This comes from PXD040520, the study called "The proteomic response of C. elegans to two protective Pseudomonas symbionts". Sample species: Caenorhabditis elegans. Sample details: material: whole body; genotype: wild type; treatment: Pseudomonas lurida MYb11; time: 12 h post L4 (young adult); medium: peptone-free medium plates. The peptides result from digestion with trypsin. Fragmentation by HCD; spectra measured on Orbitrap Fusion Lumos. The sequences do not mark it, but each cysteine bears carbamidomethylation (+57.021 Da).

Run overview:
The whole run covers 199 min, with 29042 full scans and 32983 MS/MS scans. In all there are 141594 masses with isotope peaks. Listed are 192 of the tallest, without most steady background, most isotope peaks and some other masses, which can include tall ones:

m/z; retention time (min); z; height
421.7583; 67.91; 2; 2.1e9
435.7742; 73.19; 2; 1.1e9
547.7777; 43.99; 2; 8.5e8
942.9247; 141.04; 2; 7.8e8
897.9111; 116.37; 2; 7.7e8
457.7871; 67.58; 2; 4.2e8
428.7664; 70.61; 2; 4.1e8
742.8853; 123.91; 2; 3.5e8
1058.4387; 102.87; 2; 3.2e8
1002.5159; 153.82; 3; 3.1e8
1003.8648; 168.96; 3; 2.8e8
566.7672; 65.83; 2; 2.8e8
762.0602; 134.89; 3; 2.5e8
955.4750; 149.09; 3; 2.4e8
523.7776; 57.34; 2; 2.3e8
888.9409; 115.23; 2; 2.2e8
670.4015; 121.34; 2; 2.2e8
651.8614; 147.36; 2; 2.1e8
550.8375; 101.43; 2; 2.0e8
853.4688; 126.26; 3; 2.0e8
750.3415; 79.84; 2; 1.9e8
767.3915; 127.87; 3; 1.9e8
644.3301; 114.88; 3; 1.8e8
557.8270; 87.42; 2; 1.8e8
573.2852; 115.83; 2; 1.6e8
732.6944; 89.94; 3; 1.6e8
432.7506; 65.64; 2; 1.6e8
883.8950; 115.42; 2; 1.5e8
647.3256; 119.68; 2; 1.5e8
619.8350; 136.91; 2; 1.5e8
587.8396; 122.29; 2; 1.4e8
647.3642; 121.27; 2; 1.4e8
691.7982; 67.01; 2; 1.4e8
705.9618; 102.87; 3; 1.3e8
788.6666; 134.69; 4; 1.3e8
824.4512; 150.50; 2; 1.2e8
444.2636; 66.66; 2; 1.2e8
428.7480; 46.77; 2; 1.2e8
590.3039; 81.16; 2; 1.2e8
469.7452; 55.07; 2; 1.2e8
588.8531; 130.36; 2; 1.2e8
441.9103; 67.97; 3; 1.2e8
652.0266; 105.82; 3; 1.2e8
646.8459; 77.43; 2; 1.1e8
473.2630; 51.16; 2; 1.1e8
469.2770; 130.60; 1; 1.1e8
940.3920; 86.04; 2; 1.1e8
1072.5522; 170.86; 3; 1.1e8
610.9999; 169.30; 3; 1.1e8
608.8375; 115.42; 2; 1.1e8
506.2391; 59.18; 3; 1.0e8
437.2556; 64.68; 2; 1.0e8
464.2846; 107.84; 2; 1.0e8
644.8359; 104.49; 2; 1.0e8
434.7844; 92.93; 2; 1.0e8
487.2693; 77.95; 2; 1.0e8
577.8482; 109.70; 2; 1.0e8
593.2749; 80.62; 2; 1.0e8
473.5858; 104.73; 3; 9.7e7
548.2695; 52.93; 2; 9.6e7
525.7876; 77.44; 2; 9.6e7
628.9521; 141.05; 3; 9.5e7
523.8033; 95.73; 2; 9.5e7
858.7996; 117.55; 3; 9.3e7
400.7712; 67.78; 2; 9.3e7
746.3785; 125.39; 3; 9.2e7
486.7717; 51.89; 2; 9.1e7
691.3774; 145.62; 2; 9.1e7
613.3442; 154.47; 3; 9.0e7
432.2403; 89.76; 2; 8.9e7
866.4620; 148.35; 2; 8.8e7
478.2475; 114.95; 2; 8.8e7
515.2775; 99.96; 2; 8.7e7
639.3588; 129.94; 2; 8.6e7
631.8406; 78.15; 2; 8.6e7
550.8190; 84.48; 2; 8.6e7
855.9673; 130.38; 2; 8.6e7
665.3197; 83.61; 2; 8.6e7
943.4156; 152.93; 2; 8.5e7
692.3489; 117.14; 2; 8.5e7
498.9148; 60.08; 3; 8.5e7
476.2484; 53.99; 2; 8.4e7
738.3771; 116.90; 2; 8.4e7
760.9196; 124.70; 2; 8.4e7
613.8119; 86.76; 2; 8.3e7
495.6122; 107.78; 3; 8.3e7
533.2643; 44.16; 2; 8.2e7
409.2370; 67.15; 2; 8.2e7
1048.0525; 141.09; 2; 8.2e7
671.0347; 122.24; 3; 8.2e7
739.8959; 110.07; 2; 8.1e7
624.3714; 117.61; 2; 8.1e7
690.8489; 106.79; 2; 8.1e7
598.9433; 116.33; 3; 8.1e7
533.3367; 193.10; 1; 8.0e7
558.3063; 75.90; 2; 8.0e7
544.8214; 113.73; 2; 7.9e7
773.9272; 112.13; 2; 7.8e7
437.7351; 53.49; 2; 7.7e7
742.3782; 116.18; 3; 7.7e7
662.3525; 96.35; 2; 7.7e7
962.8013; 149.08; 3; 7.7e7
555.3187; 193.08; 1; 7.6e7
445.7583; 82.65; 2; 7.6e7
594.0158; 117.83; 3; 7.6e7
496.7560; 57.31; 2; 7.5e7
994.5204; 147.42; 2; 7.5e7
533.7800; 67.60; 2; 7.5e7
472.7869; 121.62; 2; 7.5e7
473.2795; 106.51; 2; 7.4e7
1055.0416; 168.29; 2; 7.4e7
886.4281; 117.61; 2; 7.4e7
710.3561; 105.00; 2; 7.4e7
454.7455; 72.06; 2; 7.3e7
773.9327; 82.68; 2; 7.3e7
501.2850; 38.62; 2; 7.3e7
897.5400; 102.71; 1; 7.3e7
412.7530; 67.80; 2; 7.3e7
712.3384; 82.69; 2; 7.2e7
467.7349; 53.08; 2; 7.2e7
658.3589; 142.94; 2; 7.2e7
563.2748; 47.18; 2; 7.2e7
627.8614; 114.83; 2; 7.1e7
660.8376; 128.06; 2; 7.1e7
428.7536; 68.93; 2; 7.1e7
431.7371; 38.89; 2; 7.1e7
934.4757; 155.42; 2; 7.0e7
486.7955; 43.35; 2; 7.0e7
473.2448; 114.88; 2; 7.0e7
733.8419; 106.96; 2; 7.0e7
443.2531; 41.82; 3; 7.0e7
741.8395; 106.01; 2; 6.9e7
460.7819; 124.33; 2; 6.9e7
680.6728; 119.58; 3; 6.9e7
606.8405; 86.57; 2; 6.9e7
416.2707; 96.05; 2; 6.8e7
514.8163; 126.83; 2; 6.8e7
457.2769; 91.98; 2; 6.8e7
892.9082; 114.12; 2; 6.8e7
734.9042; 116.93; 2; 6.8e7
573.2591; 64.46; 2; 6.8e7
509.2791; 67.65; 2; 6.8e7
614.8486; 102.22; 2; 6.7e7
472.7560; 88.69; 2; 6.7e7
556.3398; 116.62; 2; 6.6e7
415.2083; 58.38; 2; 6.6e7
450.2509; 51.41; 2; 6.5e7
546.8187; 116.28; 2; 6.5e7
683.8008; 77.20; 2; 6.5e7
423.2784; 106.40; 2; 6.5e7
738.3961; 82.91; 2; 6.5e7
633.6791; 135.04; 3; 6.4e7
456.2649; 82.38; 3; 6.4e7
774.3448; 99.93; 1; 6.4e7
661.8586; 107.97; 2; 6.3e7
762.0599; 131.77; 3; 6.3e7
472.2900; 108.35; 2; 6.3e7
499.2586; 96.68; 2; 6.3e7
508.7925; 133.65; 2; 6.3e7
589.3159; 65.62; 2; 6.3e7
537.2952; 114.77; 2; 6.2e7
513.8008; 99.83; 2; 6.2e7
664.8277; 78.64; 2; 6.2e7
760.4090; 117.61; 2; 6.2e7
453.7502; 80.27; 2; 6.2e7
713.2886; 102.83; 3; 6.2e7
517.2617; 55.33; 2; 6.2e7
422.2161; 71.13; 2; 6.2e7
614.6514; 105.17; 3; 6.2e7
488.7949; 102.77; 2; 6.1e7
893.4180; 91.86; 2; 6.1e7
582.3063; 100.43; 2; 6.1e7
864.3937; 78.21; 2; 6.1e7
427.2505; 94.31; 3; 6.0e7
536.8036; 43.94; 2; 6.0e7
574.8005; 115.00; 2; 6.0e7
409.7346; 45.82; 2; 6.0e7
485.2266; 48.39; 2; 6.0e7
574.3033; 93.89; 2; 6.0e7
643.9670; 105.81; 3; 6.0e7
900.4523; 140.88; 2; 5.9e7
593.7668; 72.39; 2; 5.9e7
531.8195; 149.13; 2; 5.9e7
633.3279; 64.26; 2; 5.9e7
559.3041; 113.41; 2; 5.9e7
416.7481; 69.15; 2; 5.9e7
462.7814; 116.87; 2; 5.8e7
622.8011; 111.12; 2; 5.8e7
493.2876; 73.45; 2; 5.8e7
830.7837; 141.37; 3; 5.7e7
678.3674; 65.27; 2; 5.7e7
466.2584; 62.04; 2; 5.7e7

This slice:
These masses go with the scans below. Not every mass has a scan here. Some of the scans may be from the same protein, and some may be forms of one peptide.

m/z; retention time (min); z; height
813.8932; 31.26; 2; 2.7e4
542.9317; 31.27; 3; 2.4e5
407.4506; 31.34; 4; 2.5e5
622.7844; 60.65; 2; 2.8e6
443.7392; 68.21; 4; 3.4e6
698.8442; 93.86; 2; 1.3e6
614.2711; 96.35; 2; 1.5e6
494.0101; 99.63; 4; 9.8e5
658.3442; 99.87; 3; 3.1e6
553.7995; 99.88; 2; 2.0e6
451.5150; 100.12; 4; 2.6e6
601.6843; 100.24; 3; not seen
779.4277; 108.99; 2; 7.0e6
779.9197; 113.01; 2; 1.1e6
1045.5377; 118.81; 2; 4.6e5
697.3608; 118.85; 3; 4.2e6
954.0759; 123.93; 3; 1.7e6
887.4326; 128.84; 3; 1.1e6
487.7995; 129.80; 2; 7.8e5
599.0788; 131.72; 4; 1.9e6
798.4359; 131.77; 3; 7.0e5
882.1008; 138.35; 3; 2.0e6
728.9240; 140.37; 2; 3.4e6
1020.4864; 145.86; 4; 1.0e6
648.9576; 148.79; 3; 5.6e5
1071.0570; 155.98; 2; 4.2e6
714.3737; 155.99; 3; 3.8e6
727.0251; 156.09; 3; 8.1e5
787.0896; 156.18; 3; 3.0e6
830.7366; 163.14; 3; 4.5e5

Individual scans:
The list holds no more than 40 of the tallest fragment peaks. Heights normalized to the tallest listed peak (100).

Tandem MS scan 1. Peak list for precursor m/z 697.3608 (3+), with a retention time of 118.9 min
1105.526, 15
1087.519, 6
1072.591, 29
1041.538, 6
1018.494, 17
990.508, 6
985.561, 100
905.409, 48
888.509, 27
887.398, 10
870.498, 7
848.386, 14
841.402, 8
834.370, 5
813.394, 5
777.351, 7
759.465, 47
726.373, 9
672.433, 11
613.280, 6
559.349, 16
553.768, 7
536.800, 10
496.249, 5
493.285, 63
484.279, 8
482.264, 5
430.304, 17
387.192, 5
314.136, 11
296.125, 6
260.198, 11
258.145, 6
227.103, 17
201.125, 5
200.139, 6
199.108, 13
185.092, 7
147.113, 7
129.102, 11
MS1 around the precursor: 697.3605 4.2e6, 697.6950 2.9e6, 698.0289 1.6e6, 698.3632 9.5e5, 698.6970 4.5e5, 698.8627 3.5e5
Annotation:
- y1-H2O, 129.10
- y1, 147.11
- int SP, 185.09
- int PE-CO, 199.11
- b2, 200.14
- int LS, 201.13
- int PE, 227.10
- int KE, 258.15
- y2, 260.20
- int SPE-H2O, 296.13
- int SPE, 314.14
- int KEE, 387.19
- y4, 430.30
- y9-H2O²⁺, 484.28
- y9²⁺, 493.29
- y10²⁺, 536.80
- y5, 559.35
- y6, 672.43
- y7, 759.47
- b7, 777.35
- b8, 848.39
- y8-H2O, 870.50
- b9-H2O, 887.40
- y8, 888.51
- b9, 905.41
- y9, 985.56
- b10, 1018.49
- y10, 1072.59
- b11-H2O, 1087.52
- b11, 1105.53
Proposed peptides:
1. AKEEM[Oxidation]TAAGLSPESIEGILK: 0.99
Source protein: DAF-16/FOXO Controlled, germline Tumor affecting (dct-16, Q9XX57)

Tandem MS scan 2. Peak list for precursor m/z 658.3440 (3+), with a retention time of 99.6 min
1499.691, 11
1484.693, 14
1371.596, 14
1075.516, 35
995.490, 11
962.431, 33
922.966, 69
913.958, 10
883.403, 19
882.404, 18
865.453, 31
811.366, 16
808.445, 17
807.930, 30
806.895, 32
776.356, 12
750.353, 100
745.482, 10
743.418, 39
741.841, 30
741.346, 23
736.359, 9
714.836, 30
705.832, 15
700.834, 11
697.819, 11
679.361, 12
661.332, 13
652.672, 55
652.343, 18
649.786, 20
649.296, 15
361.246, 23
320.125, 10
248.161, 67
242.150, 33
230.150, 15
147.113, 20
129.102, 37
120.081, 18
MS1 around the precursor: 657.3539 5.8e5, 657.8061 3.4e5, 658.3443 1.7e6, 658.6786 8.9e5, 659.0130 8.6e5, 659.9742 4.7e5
Annotation:
- y1-H2O, 129.10
- y1, 147.11
- y2-H2O, 230.15
- y2, 248.16
- y3, 361.25
- prec-H2O³⁺, 652.34
- prec-NH3³⁺, 652.67
- b13-H2O²⁺, 705.83
- b13²⁺, 714.84
- b14-H2O²⁺, 741.35
- b14-NH3²⁺, 741.84
- y14²⁺, 743.42
- y7, 745.48
- b14²⁺, 750.35
- b15²⁺, 806.90
- y16²⁺, 865.45
- b17²⁺, 913.96
- y17²⁺, 922.97
- b14, 1499.69
Proposed peptides:
1. KDDEPERDAATSLAIITK: 0.99
Source protein: DAF-16/FOXO Controlled, germline Tumor affecting (dct-16, Q9XX57)

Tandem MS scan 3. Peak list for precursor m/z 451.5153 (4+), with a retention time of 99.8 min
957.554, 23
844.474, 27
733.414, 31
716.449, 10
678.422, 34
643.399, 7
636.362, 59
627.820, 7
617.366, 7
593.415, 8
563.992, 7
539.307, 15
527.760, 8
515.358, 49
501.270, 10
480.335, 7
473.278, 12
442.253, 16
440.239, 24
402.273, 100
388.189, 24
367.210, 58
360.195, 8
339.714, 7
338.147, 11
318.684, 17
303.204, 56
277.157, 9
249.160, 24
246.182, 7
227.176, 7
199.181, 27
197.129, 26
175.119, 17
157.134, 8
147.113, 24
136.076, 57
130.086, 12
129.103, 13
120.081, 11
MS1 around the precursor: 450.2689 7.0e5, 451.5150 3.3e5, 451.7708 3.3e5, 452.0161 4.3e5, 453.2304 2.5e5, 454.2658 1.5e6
Annotation:
- Imm-Y, 136.08
- y1, 175.12
- a2, 199.18
- b2, 227.18
- y6²⁺, 318.68
- y7²⁺, 367.21
- y4, 440.24
- int LIRP, 480.34
- y5, 539.31
- y15³⁺, 563.99
- b5, 593.42
- y6, 636.36
- y7, 733.41
Proposed peptides:
1. ILIRPLYSNPPVHGAR: 0.99
Source protein: Aspartate aminotransferase (got-2.2, Q17994)

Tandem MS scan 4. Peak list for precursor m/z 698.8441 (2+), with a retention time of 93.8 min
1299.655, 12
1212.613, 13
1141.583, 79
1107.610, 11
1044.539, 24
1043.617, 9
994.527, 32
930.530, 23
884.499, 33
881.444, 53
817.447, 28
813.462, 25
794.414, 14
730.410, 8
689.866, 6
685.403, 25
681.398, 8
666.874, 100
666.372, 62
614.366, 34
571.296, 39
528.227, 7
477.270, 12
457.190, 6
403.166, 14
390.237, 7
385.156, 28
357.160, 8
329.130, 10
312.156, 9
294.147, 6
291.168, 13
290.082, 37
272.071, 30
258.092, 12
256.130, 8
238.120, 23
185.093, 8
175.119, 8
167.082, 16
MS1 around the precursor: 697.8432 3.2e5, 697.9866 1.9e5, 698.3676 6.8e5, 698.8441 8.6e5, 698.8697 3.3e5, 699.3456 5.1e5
Annotation:
- b2-H2O, 272.07
- b2, 290.08
- y3, 291.17
- b3-H2O, 385.16
- y4, 390.24
- b3, 403.17
- y5, 477.27
- y8-CH4SO, 730.41
- y8, 794.41
- y9-CH4SO, 817.45
- y9, 881.44
- y10-CH4SO, 930.53
- y10, 994.53
- y11-CH4SO, 1043.62
- y11, 1107.61
Proposed peptides:
1. ECIISGM[Oxidation]LSVSGK: 0.99
Source protein: Rab GDP dissociation inhibitor (gdi-1, Q2V4S2)

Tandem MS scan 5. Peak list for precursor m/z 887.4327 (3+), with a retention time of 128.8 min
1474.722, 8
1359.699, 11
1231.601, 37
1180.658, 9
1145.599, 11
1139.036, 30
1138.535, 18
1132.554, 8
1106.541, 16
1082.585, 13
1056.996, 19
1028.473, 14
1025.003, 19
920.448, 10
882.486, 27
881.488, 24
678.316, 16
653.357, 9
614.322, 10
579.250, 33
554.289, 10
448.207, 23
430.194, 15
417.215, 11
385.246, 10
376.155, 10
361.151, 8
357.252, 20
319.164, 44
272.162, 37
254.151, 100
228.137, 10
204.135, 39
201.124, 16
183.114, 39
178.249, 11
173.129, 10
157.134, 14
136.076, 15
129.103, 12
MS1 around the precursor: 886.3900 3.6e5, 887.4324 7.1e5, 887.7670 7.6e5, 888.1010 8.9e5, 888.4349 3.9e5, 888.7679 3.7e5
Annotation:
- y1-H2O, 129.10
- Imm-Y, 136.08
- a2, 173.13
- b2-H2O, 183.11
- b2, 201.12
- y2, 204.14
- b3-H2O, 254.15
- b3, 272.16
- y3, 319.16
- a4, 357.25
- int M[Oxidation]LD, 376.16
- b4, 385.25
- y4-H2O, 430.19
- y4, 448.21
- int PVDEI, 554.29
- y5, 579.25
- int PVDEIV, 653.36
- y6, 678.32
- y8, 920.45
- y19-CH4SO²⁺, 1025.00
- y18²⁺, 1028.47
- y19²⁺, 1057.00
- y20-CH4SO²⁺, 1106.54
- y20²⁺, 1138.54
- y20²⁺ M+1, 1139.04
- y11, 1231.60
- y12, 1359.70
- y13, 1474.72
Proposed peptides:
1. LSAIYGGTYM[Oxidation]LDKPVDEIVMEN[Deamidated]GK: 0.99
Source protein: Rab GDP dissociation inhibitor (gdi-1, Q2V4S2)

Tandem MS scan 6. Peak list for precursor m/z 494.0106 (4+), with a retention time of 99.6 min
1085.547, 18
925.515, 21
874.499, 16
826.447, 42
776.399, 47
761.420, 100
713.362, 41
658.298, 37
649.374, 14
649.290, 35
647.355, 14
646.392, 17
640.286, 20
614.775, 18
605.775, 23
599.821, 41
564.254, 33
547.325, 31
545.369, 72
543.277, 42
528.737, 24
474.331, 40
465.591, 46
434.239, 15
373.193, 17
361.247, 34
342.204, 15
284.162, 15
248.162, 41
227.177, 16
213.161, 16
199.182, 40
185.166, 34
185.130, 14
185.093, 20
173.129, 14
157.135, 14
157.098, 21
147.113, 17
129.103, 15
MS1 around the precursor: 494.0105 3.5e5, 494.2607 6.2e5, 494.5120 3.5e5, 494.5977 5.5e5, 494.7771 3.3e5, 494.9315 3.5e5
The same neutral mass as scan 2, in a different charge state and at about the same time. Shared peaks include scan 2's y1, y2 and y3.
Annotation:
- y1-H2O, 129.10
- y1, 147.11
- y2, 248.16
- y3, 361.25
- y4, 474.33
- b9²⁺, 528.74
- y5, 545.37
- b10²⁺, 564.25
- b11-H2O²⁺, 605.78
- b11²⁺, 614.78
- b12-H2O²⁺, 649.29
- b12²⁺, 658.30
Proposed peptides:
1. KDDEPERDAATSLAIITK: 0.99
Source protein: DAF-16/FOXO Controlled, germline Tumor affecting (dct-16, Q9XX57)
Likely also present: SPVICVLGHVDTGK [z=3] - b2 185.09, b3 284.16, y7 713.36, y8 826.45, y9 925.52, y10 1085.55

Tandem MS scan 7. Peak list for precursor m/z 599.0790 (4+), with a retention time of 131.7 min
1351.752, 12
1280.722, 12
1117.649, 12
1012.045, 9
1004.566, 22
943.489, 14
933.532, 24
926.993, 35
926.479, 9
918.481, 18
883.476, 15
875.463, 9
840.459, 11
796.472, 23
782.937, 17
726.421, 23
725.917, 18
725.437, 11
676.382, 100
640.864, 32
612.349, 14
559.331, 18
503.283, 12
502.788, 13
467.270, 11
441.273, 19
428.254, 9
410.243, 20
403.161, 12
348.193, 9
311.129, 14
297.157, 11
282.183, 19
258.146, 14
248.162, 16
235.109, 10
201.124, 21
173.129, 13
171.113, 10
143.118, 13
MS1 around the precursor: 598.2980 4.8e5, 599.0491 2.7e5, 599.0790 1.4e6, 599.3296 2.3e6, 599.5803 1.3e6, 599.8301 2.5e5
Annotation:
- int VA-CO, 143.12
- int VA, 171.11
- a2, 173.13
- b2, 201.12
- int AY, 235.11
- y2, 248.16
- int SVA, 258.15
- b3-H2O, 282.18
- int AYL, 348.19
- int SSNN, 403.16
- b5-H2O, 410.24
- b5, 428.25
- y8²⁺, 467.27
- y9²⁺, 502.79
- y10²⁺, 559.33
- y5, 612.35
- y11²⁺, 640.86
- y12²⁺, 676.38
- y6, 725.44
- y13²⁺, 725.92
- y13²⁺ M+1, 726.42
- y14²⁺, 782.94
- y7, 796.47
- y16²⁺, 883.48
- y17-NH3²⁺, 918.48
- y17²⁺, 926.99
- y8, 933.53
- b10, 943.49
- y9, 1004.57
- y19²⁺, 1012.05
- y10, 1117.65
- y11, 1280.72
- y12, 1351.75
Proposed peptides:
1. ISVAGISSNNVAYLAHALHQVTK: 0.99
Source protein: Aspartate aminotransferase (got-2.2, Q17994)

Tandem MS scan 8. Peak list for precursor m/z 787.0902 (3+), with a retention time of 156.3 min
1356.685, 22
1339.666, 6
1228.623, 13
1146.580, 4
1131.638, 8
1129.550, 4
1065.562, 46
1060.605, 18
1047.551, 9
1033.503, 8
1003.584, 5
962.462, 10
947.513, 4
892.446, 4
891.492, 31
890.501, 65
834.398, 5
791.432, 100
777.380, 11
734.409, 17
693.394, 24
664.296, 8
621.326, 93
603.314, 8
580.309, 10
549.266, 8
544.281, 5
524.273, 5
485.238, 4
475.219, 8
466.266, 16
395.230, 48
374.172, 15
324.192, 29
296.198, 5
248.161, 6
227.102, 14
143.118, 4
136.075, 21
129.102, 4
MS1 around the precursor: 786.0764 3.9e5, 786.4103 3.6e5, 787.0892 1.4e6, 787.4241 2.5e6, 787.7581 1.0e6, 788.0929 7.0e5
Annotation:
- y1-H2O, 129.10
- Imm-Y, 136.08
- int PE, 227.10
- y2, 248.16
- a3, 296.20
- b3, 324.19
- int PEF, 374.17
- b4, 395.23
- b5, 466.27
- int PEFT, 475.22
- y4, 524.27
- b6, 580.31
- y5-H2O, 603.31
- y5, 621.33
- b7, 693.39
- y6, 734.41
- y7, 791.43
- y8, 890.50
- y9, 1003.58
- b10-H2O, 1047.55
- y10, 1060.61
- b10, 1065.56
- y11, 1131.64
- b11, 1228.62
- b13-NH3, 1339.67
- b13, 1356.69
Proposed peptides:
1. [Gln->pyro-Glu]-QVIAANLDKEYAGIVGLPEFTK: 0.99
Source protein: Aspartate aminotransferase (got-2.2, Q17994)

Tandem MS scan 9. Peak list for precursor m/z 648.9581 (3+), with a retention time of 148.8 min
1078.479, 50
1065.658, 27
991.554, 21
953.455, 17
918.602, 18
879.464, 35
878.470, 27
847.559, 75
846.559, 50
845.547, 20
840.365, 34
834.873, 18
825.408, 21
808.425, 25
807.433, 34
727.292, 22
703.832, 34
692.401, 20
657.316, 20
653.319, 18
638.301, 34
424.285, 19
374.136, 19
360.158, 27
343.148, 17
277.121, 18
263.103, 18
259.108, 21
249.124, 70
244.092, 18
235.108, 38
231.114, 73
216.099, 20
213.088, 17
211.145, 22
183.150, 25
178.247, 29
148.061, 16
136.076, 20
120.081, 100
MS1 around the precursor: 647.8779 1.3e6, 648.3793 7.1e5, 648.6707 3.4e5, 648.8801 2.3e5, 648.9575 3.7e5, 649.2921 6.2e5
Annotation:
- Imm-F, 120.08
- y1, 148.06
- a2, 249.12
- b2-H2O, 259.11
- b2, 277.12
- b3-H2O, 374.14
- b11²⁺, 653.32
- y12²⁺, 703.83
- y6, 727.29
- y14²⁺, 834.87
- y7, 840.37
- y9, 1078.48
Proposed peptides:
1. EFDFTNITHLSLNDQE + a sodium ion in place of a proton (+21.982 Da) (site open): 0.40
Source protein: Rab GDP dissociation inhibitor (gdi-1, Q2V4S2), if the peptide is right

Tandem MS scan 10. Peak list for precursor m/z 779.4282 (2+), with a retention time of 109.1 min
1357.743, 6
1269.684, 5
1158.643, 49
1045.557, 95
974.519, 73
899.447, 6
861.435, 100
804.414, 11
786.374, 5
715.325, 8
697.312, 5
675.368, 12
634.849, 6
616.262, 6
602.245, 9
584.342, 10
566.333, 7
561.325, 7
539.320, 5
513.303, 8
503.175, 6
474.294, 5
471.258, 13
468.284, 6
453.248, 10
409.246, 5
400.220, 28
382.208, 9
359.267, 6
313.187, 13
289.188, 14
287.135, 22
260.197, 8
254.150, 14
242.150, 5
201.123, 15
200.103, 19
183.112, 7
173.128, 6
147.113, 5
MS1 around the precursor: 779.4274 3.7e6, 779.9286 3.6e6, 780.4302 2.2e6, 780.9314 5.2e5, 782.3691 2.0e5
Annotation:
- y1, 147.11
- a2, 173.13
- b2-H2O, 183.11
- int AQ, 200.10
- b2, 201.12
- int QL, 242.15
- b3-H2O, 254.15
- y2, 260.20
- int SAQ, 287.14
- int AQL, 313.19
- y3, 359.27
- b4-H2O, 382.21
- b4, 400.22
- y4, 474.29
- b5, 513.30
- y5, 561.33
- b6-H2O, 566.33
- b6, 584.34
- y12-H2O²⁺, 634.85
- y6, 675.37
- y7, 804.41
- y8, 861.44
- y9, 974.52
- y10, 1045.56
- y11, 1158.64
- y12-NH3, 1269.68
- y13, 1357.74
Proposed peptides:
1. LSAQLALGENSDVIK: 0.99
Source protein: Aspartate aminotransferase (got-2.2, Q17994)

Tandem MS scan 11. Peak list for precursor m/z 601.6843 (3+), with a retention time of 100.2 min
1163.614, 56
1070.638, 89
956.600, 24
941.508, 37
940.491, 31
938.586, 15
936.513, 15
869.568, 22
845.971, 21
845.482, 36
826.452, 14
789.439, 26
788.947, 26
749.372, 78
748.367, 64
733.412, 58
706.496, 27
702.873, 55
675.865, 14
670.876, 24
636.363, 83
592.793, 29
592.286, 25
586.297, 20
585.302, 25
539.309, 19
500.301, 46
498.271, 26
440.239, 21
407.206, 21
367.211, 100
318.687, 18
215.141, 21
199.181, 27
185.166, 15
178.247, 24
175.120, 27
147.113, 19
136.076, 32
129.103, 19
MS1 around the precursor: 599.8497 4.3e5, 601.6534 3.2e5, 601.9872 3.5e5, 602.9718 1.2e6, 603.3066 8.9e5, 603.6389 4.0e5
Same neutral mass as scan 3, at another charge and at about the same time. Recurring here: scan 3's y1, y4, y5, y6, y6²⁺, y7 and y7²⁺.
Annotation:
- Imm-Y, 136.08
- y1, 175.12
- a2, 199.18
- y6²⁺, 318.69
- y7²⁺, 367.21
- y4, 440.24
- y5, 539.31
- y6, 636.36
- b6, 706.50
- y7, 733.41
- y14²⁺, 788.95
- y15²⁺, 845.48
- b7, 869.57
- b8-H2O, 938.59
- b8, 956.60
- b9, 1070.64
Proposed peptides:
1. ILIRPLYSNPPVHGAR: 0.99
Source protein: Aspartate aminotransferase (got-2.2, Q17994)
Likely also present: RVPFPTQNIYSPPER [z=3] - y4 498.27, b4 500.30, y5 585.30, y6 748.37

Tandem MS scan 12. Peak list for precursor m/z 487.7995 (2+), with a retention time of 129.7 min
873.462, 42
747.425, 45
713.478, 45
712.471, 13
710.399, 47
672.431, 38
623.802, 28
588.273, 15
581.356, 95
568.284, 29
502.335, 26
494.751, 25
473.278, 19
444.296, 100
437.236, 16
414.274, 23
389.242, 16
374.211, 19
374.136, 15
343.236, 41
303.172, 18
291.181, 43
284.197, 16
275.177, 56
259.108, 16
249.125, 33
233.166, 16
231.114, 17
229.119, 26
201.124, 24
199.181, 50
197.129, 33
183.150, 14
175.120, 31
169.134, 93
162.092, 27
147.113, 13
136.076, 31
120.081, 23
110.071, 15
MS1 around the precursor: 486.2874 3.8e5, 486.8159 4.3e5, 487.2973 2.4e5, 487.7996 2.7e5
Annotation:
- Imm-Y, 136.08
- y1, 147.11
- a2, 275.18
- b2, 303.17
- b3, 374.21
- y3, 389.24
- b4, 473.28
- y6, 672.43
Proposed peptides:
1. [Delta:H(2)C(2)]-IYAVIIEK: 0.60
Source protein: DAF-16/FOXO Controlled, germline Tumor affecting (dct-16, Q9XX57), if the peptide is right

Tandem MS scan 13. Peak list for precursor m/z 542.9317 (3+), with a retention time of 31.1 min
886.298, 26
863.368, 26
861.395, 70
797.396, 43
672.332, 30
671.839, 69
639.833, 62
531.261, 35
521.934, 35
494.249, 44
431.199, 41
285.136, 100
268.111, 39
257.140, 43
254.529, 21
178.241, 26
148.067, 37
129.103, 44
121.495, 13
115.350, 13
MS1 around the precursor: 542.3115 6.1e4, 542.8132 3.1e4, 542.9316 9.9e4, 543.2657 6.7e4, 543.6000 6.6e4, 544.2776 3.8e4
Annotation:
- a2, 257.14
- b2, 285.14
- y7²⁺, 431.20
- y12-CH4SO²⁺, 639.83
- y12²⁺, 671.84
- y7-CH4SO, 797.40
- y7, 861.40
Proposed peptides:
1. FHGPQAKPQQEM[Oxidation]GR: 0.60
Source protein: Rab GDP dissociation inhibitor (gdi-1, Q2V4S2), if the peptide is right

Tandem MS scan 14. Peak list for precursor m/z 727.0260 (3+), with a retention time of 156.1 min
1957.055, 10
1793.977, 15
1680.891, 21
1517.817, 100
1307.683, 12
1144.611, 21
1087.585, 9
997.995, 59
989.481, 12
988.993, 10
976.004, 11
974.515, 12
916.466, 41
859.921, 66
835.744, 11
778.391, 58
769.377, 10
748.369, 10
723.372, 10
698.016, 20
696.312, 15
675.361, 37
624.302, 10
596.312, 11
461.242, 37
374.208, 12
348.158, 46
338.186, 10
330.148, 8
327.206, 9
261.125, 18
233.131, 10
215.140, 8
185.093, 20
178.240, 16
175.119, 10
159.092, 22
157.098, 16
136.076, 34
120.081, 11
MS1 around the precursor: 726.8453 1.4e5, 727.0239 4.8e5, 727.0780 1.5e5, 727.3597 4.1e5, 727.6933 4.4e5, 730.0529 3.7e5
Annotation: no ion series assigned
Proposed peptides: not identified

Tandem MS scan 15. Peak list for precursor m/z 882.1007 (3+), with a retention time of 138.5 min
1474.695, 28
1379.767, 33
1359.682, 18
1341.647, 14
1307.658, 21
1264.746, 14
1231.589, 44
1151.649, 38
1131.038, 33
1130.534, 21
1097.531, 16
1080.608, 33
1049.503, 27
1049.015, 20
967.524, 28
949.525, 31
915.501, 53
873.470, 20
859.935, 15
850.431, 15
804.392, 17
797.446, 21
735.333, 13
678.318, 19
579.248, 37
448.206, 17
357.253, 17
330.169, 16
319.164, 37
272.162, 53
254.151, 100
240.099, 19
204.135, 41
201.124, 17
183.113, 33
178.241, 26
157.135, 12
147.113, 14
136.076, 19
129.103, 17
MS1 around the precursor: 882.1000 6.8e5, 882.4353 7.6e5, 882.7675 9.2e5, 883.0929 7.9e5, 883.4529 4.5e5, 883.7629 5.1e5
Against scan 5, the neutral mass is about 16.00 Da lighter. Shared peaks include scan 5's y2, y3, y4, y5, y6, y11, y12 and y13. Moved by the same mass, divided by the ion's charge: scan 5's y19²⁺ to 1049.02, y20²⁺ to 1130.53.
Annotation:
- y1-H2O, 129.10
- Imm-Y, 136.08
- y1, 147.11
- b2-H2O, 183.11
- b2, 201.12
- y2, 204.14
- b3-H2O, 254.15
- b3, 272.16
- y3, 319.16
- y4, 448.21
- y5, 579.25
- y6, 678.32
- y15²⁺, 859.94
- y19²⁺, 1049.02
- y20²⁺, 1130.53
- y20²⁺ M+1, 1131.04
- y11, 1231.59
- y12, 1359.68
- y13, 1474.70
Proposed peptides:
1. LSAIYGGTYMLDKPVDEIVMEN[Deamidated]GK: 0.99
Source protein: Rab GDP dissociation inhibitor (gdi-1, Q2V4S2)

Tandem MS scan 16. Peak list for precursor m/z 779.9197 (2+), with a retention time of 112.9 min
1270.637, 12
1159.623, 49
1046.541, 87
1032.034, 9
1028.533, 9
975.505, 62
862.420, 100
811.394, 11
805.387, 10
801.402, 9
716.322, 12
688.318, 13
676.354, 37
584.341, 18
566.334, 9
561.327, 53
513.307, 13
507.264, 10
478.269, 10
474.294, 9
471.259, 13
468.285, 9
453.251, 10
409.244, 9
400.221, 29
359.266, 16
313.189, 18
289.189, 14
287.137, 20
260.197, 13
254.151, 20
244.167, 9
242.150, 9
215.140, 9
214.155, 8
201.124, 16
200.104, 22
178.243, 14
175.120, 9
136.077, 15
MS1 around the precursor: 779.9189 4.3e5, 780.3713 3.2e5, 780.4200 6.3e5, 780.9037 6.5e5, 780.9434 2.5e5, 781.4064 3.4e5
Compared with scan 10, the neutral mass is about 0.98 Da heavier. Shared peaks include scan 10's b2, b4, b5, b6, y2, y3, y4 and y5. Shifted by that mass: scan 10's y6 to 676.35, y8 to 862.42, y9 to 975.51, y10 to 1046.54, y11 to 1159.62.
Annotation:
- int AQ, 200.10
- b2, 201.12
- int QL-CO, 214.16
- int QL, 242.15
- a3, 244.17
- b3-H2O, 254.15
- y2, 260.20
- int SAQ, 287.14
- int AQL, 313.19
- y3, 359.27
- b4, 400.22
- y4, 474.29
- b5, 513.31
- y5, 561.33
- b6-H2O, 566.33
- b6, 584.34
- y6, 676.35
- y8, 862.42
- y9, 975.51
- y10-H2O, 1028.53
- y10, 1046.54
- y11, 1159.62
Proposed peptides:
1. LSAQLALGEN[Deamidated]SDVIK: 0.99
Source protein: Aspartate aminotransferase (got-2.2, Q17994)

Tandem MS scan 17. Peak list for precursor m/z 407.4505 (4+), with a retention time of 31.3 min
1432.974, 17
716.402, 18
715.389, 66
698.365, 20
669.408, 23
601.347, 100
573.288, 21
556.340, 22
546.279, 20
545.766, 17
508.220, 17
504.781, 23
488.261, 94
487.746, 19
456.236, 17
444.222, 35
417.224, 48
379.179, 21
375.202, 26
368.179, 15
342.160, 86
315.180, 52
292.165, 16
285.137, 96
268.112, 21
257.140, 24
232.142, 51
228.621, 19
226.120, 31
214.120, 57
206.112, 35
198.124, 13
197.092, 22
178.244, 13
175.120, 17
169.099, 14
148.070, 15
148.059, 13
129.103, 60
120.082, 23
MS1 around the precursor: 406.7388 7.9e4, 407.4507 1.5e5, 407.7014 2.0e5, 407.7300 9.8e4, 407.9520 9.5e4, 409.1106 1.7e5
Annotation:
- Imm-F, 120.08
- y1, 175.12
- y2, 232.14
- a2, 257.14
- b2, 285.14
- y3-CH4SO, 315.18
- b3, 342.16
- y3, 379.18
- y4-CH4SO, 444.22
- b9-NH3²⁺, 487.75
- y4, 508.22
Proposed peptides:
1. FHGPQAKPQQEM[Oxidation]GR: 0.90
Source protein: Rab GDP dissociation inhibitor (gdi-1, Q2V4S2)

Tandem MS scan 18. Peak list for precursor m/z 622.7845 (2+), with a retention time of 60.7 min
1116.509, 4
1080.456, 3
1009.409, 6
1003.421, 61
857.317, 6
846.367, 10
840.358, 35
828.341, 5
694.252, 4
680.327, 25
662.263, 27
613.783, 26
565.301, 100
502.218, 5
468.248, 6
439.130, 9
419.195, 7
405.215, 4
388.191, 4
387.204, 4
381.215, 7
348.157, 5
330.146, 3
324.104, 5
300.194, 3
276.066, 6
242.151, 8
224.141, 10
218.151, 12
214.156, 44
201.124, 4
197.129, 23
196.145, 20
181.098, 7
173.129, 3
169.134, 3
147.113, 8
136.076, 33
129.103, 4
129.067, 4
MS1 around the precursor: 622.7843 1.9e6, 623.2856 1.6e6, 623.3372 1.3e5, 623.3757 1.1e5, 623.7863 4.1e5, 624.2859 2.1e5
Annotation:
- y1-H2O, 129.10
- Imm-Y, 136.08
- y1, 147.11
- y2-NH3, 201.12
- a2, 214.16
- y2, 218.15
- b2-H2O, 224.14
- b2, 242.15
- int CD, 276.07
- int YC, 324.10
- int PSY-H2O, 330.15
- int PSY, 348.16
- y3, 381.22
- b3-H2O, 387.20
- b3-NH3, 388.19
- b3, 405.22
- int PSYA, 419.20
- int YCD, 439.13
- y4, 468.25
- y8²⁺, 502.22
- y5, 565.30
- prec-H2O²⁺, 613.78
- b5-H2O, 662.26
- y6, 680.33
- y7, 840.36
- y8, 1003.42
- b8-H2O, 1009.41
- b9-H2O, 1080.46
- y9, 1116.51
Proposed peptides:
1. QIYCDPSYAK: 0.99
Source protein: Rab GDP dissociation inhibitor (gdi-1, Q2V4S2)

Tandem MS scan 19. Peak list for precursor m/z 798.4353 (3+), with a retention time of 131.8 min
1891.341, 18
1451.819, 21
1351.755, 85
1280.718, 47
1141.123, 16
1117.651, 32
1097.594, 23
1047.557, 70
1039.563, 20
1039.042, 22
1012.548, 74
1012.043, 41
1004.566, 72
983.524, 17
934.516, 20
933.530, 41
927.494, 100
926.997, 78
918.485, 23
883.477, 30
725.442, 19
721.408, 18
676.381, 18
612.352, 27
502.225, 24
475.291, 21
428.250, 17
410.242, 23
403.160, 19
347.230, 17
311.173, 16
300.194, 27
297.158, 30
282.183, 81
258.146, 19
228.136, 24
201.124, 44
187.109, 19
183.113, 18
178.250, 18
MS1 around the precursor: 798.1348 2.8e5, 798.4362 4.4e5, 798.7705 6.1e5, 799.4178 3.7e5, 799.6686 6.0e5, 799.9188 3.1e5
Same neutral mass as scan 7, at another charge and at about the same time. Recurring here: that scan's y9, y10, y11, y12, y12²⁺, y16²⁺, y17²⁺ and y19²⁺.
Annotation:
- b2-H2O, 183.11
- int SV, 187.11
- b2, 201.12
- int QV, 228.14
- int SVA, 258.15
- b3-H2O, 282.18
- b3, 300.19
- y3, 347.23
- int SSNN, 403.16
- b5-H2O, 410.24
- b5, 428.25
- y4, 475.29
- y5, 612.35
- y12²⁺, 676.38
- y6, 725.44
- y16²⁺, 883.48
- y17-NH3²⁺, 918.49
- y17²⁺, 927.00
- y17²⁺ M+1, 927.49
- y8, 933.53
- y18²⁺, 983.52
- y9, 1004.57
- y19²⁺, 1012.04
- y19²⁺ M+1, 1012.55
- y20-NH3²⁺, 1039.04
- y20²⁺, 1047.56
- y10, 1117.65
- y11, 1280.72
- y12, 1351.76
Proposed peptides:
1. ISVAGISSNNVAYLAHALHQVTK: 0.99
Source protein: Aspartate aminotransferase (got-2.2, Q17994)

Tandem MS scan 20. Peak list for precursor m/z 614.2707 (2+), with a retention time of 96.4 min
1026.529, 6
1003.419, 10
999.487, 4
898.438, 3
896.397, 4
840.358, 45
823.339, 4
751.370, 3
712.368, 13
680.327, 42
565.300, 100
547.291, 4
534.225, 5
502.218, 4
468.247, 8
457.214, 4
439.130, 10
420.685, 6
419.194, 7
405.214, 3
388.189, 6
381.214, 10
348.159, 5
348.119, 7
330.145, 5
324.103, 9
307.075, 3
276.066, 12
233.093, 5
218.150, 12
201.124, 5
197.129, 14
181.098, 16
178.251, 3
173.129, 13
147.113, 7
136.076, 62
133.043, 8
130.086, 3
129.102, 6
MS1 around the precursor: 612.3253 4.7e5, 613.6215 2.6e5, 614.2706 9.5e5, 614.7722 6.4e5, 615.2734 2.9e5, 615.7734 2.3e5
Compared with scan 18, the neutral mass is about 17.03 Da lighter. The peaks in common include scan 18's y2, y3, y4, y5, y6, y7, y8 and y8²⁺. Shifted by that mass: that scan's b3 to 388.19.
Annotation:
- y1-H2O, 129.10
- y1-NH3, 130.09
- Imm-C(cam), 133.04
- Imm-Y, 136.08
- y1, 147.11
- a2, 197.13
- y2-NH3, 201.12
- y2, 218.15
- int CD, 276.07
- int YC, 324.10
- int PSY-H2O, 330.15
- int PSY, 348.16
- y3, 381.21
- b3, 388.19
- int PSYA, 419.19
- y7²⁺, 420.69
- int YCD, 439.13
- y4, 468.25
- y8²⁺, 502.22
- y5-H2O, 547.29
- y5, 565.30
- y6, 680.33
- y7-NH3, 823.34
- y7, 840.36
- y8, 1003.42
Proposed peptides:
1. [Gln->pyro-Glu]-QIYCDPSYAK: 0.99
Source protein: Rab GDP dissociation inhibitor (gdi-1, Q2V4S2)

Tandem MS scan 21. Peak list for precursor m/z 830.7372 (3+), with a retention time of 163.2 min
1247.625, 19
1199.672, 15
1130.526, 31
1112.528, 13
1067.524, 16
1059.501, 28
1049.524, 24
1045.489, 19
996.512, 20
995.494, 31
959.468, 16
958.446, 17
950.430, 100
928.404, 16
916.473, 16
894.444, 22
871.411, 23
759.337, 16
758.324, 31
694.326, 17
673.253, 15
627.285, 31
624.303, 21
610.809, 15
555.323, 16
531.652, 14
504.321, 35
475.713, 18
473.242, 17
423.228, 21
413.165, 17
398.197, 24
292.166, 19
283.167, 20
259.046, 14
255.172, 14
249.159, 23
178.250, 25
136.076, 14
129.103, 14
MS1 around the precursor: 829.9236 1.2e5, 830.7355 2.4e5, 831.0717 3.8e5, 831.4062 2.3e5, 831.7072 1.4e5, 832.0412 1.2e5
Annotation:
- y1-H2O, 129.10
- Imm-Y, 136.08
- a2, 249.16
- y3, 423.23
- b4, 504.32
- b11²⁺, 624.30
- y5, 627.29
- int PADEME, 673.25
- y6-CH4SO, 694.33
- y6, 758.32
- y7, 871.41
- y8-CH4SO, 894.44
- b8, 916.47
- y8, 958.45
- y9-CH4SO, 995.49
- y9, 1059.50
- y10-H2O, 1112.53
- y10, 1130.53
- b11, 1247.63
Proposed peptides:
1. IYKVPADEMEALATSLMGM[Oxidation]FEK: 0.85
Source protein: Rab GDP dissociation inhibitor (gdi-1, Q2V4S2)

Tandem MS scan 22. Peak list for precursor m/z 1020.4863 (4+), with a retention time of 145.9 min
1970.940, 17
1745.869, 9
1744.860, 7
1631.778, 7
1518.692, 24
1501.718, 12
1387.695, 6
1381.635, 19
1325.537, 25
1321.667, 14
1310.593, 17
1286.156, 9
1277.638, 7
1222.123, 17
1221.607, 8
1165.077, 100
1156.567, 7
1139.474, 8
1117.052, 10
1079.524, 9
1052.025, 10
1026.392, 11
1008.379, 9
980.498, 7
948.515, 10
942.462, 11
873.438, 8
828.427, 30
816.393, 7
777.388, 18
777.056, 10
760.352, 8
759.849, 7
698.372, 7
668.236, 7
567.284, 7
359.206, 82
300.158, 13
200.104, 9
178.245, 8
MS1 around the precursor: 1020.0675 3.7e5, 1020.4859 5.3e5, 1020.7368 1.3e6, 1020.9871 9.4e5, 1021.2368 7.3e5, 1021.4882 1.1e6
Annotation:
- int AQ, 200.10
- int LAD, 300.16
- y3, 359.21
- b6, 668.24
- y14²⁺, 759.85
- y14²⁺ M+1, 760.35
- y22³⁺, 777.06
- y22³⁺ M+1, 777.39
- y15²⁺, 816.39
- y8, 828.43
- y9, 942.46
- b10-H2O, 1008.38
- b10, 1026.39
- y20²⁺, 1052.03
- y10, 1079.52
- b11, 1139.47
- y22-NH3²⁺, 1156.57
- y22²⁺, 1165.08
- y23²⁺, 1221.61
- y12, 1310.59
- b13, 1325.54
- y13, 1381.64
- y14, 1518.69
- y15, 1631.78
- y16, 1744.86
- y16 M+1, 1745.87
Proposed peptides:
1. STCGFDETGALADIAQIPEGSTILLHACAHNPTGVDPSR: 0.90
Source protein: Aspartate aminotransferase (got-2.2, Q17994)

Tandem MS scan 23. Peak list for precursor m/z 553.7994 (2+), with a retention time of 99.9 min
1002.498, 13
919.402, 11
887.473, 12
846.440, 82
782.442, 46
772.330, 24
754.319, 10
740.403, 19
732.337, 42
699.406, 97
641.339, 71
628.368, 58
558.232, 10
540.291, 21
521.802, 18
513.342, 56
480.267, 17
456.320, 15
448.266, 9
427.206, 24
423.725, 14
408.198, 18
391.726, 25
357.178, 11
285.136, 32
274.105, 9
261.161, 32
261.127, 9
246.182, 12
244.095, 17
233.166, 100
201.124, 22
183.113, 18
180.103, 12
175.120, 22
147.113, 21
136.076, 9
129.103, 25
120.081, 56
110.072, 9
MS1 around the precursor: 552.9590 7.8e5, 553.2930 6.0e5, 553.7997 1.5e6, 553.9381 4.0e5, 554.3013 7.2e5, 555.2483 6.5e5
Annotation:
- Imm-F, 120.08
- y1-H2O, 129.10
- y1, 147.11
- a2, 233.17
- int AN[Deamidated]G, 244.10
- y2, 246.18
- int LM[Oxidation], 261.13
- b2, 261.16
- y8-CH4SO²⁺, 391.73
- b3, 408.20
- y8²⁺, 423.73
- y9-CH4SO²⁺, 448.27
- y4, 456.32
- y9²⁺, 480.27
- y5, 513.34
- prec-CH4SO²⁺, 521.80
- y6, 628.37
- y7, 699.41
- y8-CH4SO, 782.44
- y8, 846.44
Proposed peptides:
1. FLM[Oxidation]AN[Deamidated]GPLVK: 0.99
Source protein: Rab GDP dissociation inhibitor (gdi-1, Q2V4S2)

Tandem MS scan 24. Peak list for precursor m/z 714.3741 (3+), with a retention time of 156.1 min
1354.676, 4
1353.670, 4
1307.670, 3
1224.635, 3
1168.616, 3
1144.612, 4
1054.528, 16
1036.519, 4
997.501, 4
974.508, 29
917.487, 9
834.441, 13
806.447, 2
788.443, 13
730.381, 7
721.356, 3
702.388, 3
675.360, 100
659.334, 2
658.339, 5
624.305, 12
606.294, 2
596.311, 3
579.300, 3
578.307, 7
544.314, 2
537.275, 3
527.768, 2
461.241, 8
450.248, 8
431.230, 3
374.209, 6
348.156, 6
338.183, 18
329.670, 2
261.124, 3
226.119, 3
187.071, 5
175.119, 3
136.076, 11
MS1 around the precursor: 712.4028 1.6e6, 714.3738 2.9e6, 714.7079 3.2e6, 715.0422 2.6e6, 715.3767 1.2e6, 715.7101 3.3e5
Annotation:
- Imm-Y, 136.08
- y1, 175.12
- int GE, 187.07
- int PQ, 226.12
- int PY, 261.12
- y6-NH3²⁺, 329.67
- y6²⁺, 338.18
- b3, 348.16
- int PYL, 374.21
- int PLYG, 431.23
- y4, 450.25
- b4, 461.24
- int PYLY, 537.28
- int PLYGL, 544.31
- y5, 578.31
- a5, 596.31
- b5-H2O, 606.29
- b5, 624.31
- y6-NH3, 658.34
- y6, 675.36
- b6, 721.36
- y7, 788.44
- a7, 806.45
- b7, 834.44
- y8, 917.49
- y9, 974.51
- b8, 997.50
- b9-H2O, 1036.52
- b9, 1054.53
- y11, 1144.61
- b11, 1224.64
- y12, 1307.67
- b12, 1353.67
- b12 M+1, 1354.68
Proposed peptides:
1. SPYLYPLYGLGELPQGFAR: 0.99
Source protein: Rab GDP dissociation inhibitor (gdi-1, Q2V4S2)

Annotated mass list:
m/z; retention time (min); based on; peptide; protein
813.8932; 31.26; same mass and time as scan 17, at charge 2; FHGPQAKPQQEM[Oxidation]GR; gdi-1
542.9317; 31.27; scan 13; FHGPQAKPQQEM[Oxidation]GR (uncertain); gdi-1, if the peptide is right
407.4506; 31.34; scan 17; FHGPQAKPQQEM[Oxidation]GR; gdi-1
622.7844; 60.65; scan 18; QIYCDPSYAK; gdi-1
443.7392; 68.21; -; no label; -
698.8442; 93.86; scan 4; ECIISGM[Oxidation]LSVSGK; gdi-1
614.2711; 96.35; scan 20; [Gln->pyro-Glu]-QIYCDPSYAK; gdi-1
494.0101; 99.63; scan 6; KDDEPERDAATSLAIITK; dct-16
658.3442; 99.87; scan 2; KDDEPERDAATSLAIITK; dct-16
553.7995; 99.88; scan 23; FLM[Oxidation]AN[Deamidated]GPLVK; gdi-1
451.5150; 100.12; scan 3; ILIRPLYSNPPVHGAR; got-2.2
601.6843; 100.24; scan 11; ILIRPLYSNPPVHGAR; got-2.2
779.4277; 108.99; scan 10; LSAQLALGENSDVIK; got-2.2
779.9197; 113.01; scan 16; LSAQLALGEN[Deamidated]SDVIK; got-2.2
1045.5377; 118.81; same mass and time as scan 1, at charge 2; AKEEM[Oxidation]TAAGLSPESIEGILK; dct-16
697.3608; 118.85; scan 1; AKEEM[Oxidation]TAAGLSPESIEGILK; dct-16
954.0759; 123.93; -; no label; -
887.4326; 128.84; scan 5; LSAIYGGTYM[Oxidation]LDKPVDEIVMEN[Deamidated]GK; gdi-1
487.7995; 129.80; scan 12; [Delta:H(2)C(2)]-IYAVIIEK (uncertain); dct-16, if the peptide is right
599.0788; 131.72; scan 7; ISVAGISSNNVAYLAHALHQVTK; got-2.2
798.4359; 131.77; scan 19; ISVAGISSNNVAYLAHALHQVTK; got-2.2
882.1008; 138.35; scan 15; LSAIYGGTYMLDKPVDEIVMEN[Deamidated]GK; gdi-1
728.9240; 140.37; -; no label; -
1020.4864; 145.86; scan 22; STCGFDETGALADIAQIPEGSTILLHACAHNPTGVDPSR; got-2.2
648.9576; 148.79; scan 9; EFDFTNITHLSLNDQE plus a sodium ion in place of a proton (+21.982 Da), site not determined (only a guess); gdi-1, if the peptide is right
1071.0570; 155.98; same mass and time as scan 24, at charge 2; SPYLYPLYGLGELPQGFAR; gdi-1
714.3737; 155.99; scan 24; SPYLYPLYGLGELPQGFAR; gdi-1
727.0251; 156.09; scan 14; no label; -
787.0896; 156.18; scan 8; [Gln->pyro-Glu]-QVIAANLDKEYAGIVGLPEFTK; got-2.2
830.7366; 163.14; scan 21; IYKVPADEMEALATSLMGM[Oxidation]FEK; gdi-1

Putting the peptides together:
- Scans 1, 2 and 6: 2 peptides of DAF-16/FOXO Controlled, germline Tumor affecting (dct-16, Q9XX57). These scans cover residues 8-27 and 35-52 of its 90 residues. Scan 12 may belong here too.
- Scans 3, 7, 8, 10, 11, 16, 19 and 22: 5 peptides of Aspartate aminotransferase (got-2.2, Q17994). These scans cover residues 71-107, 169-207, 294-309 and 392-414 of its 414 residues.
- Scans 4, 5, 15, 17, 18, 20, 21, 23 and 24: 7 peptides of Rab GDP dissociation inhibitor (gdi-1, Q2V4S2). These scans cover residues 16-28, 56-69, 81-90, 117-138, 223-265 and 280-289 of its 459 residues. Scans 9 and 13 may belong here too.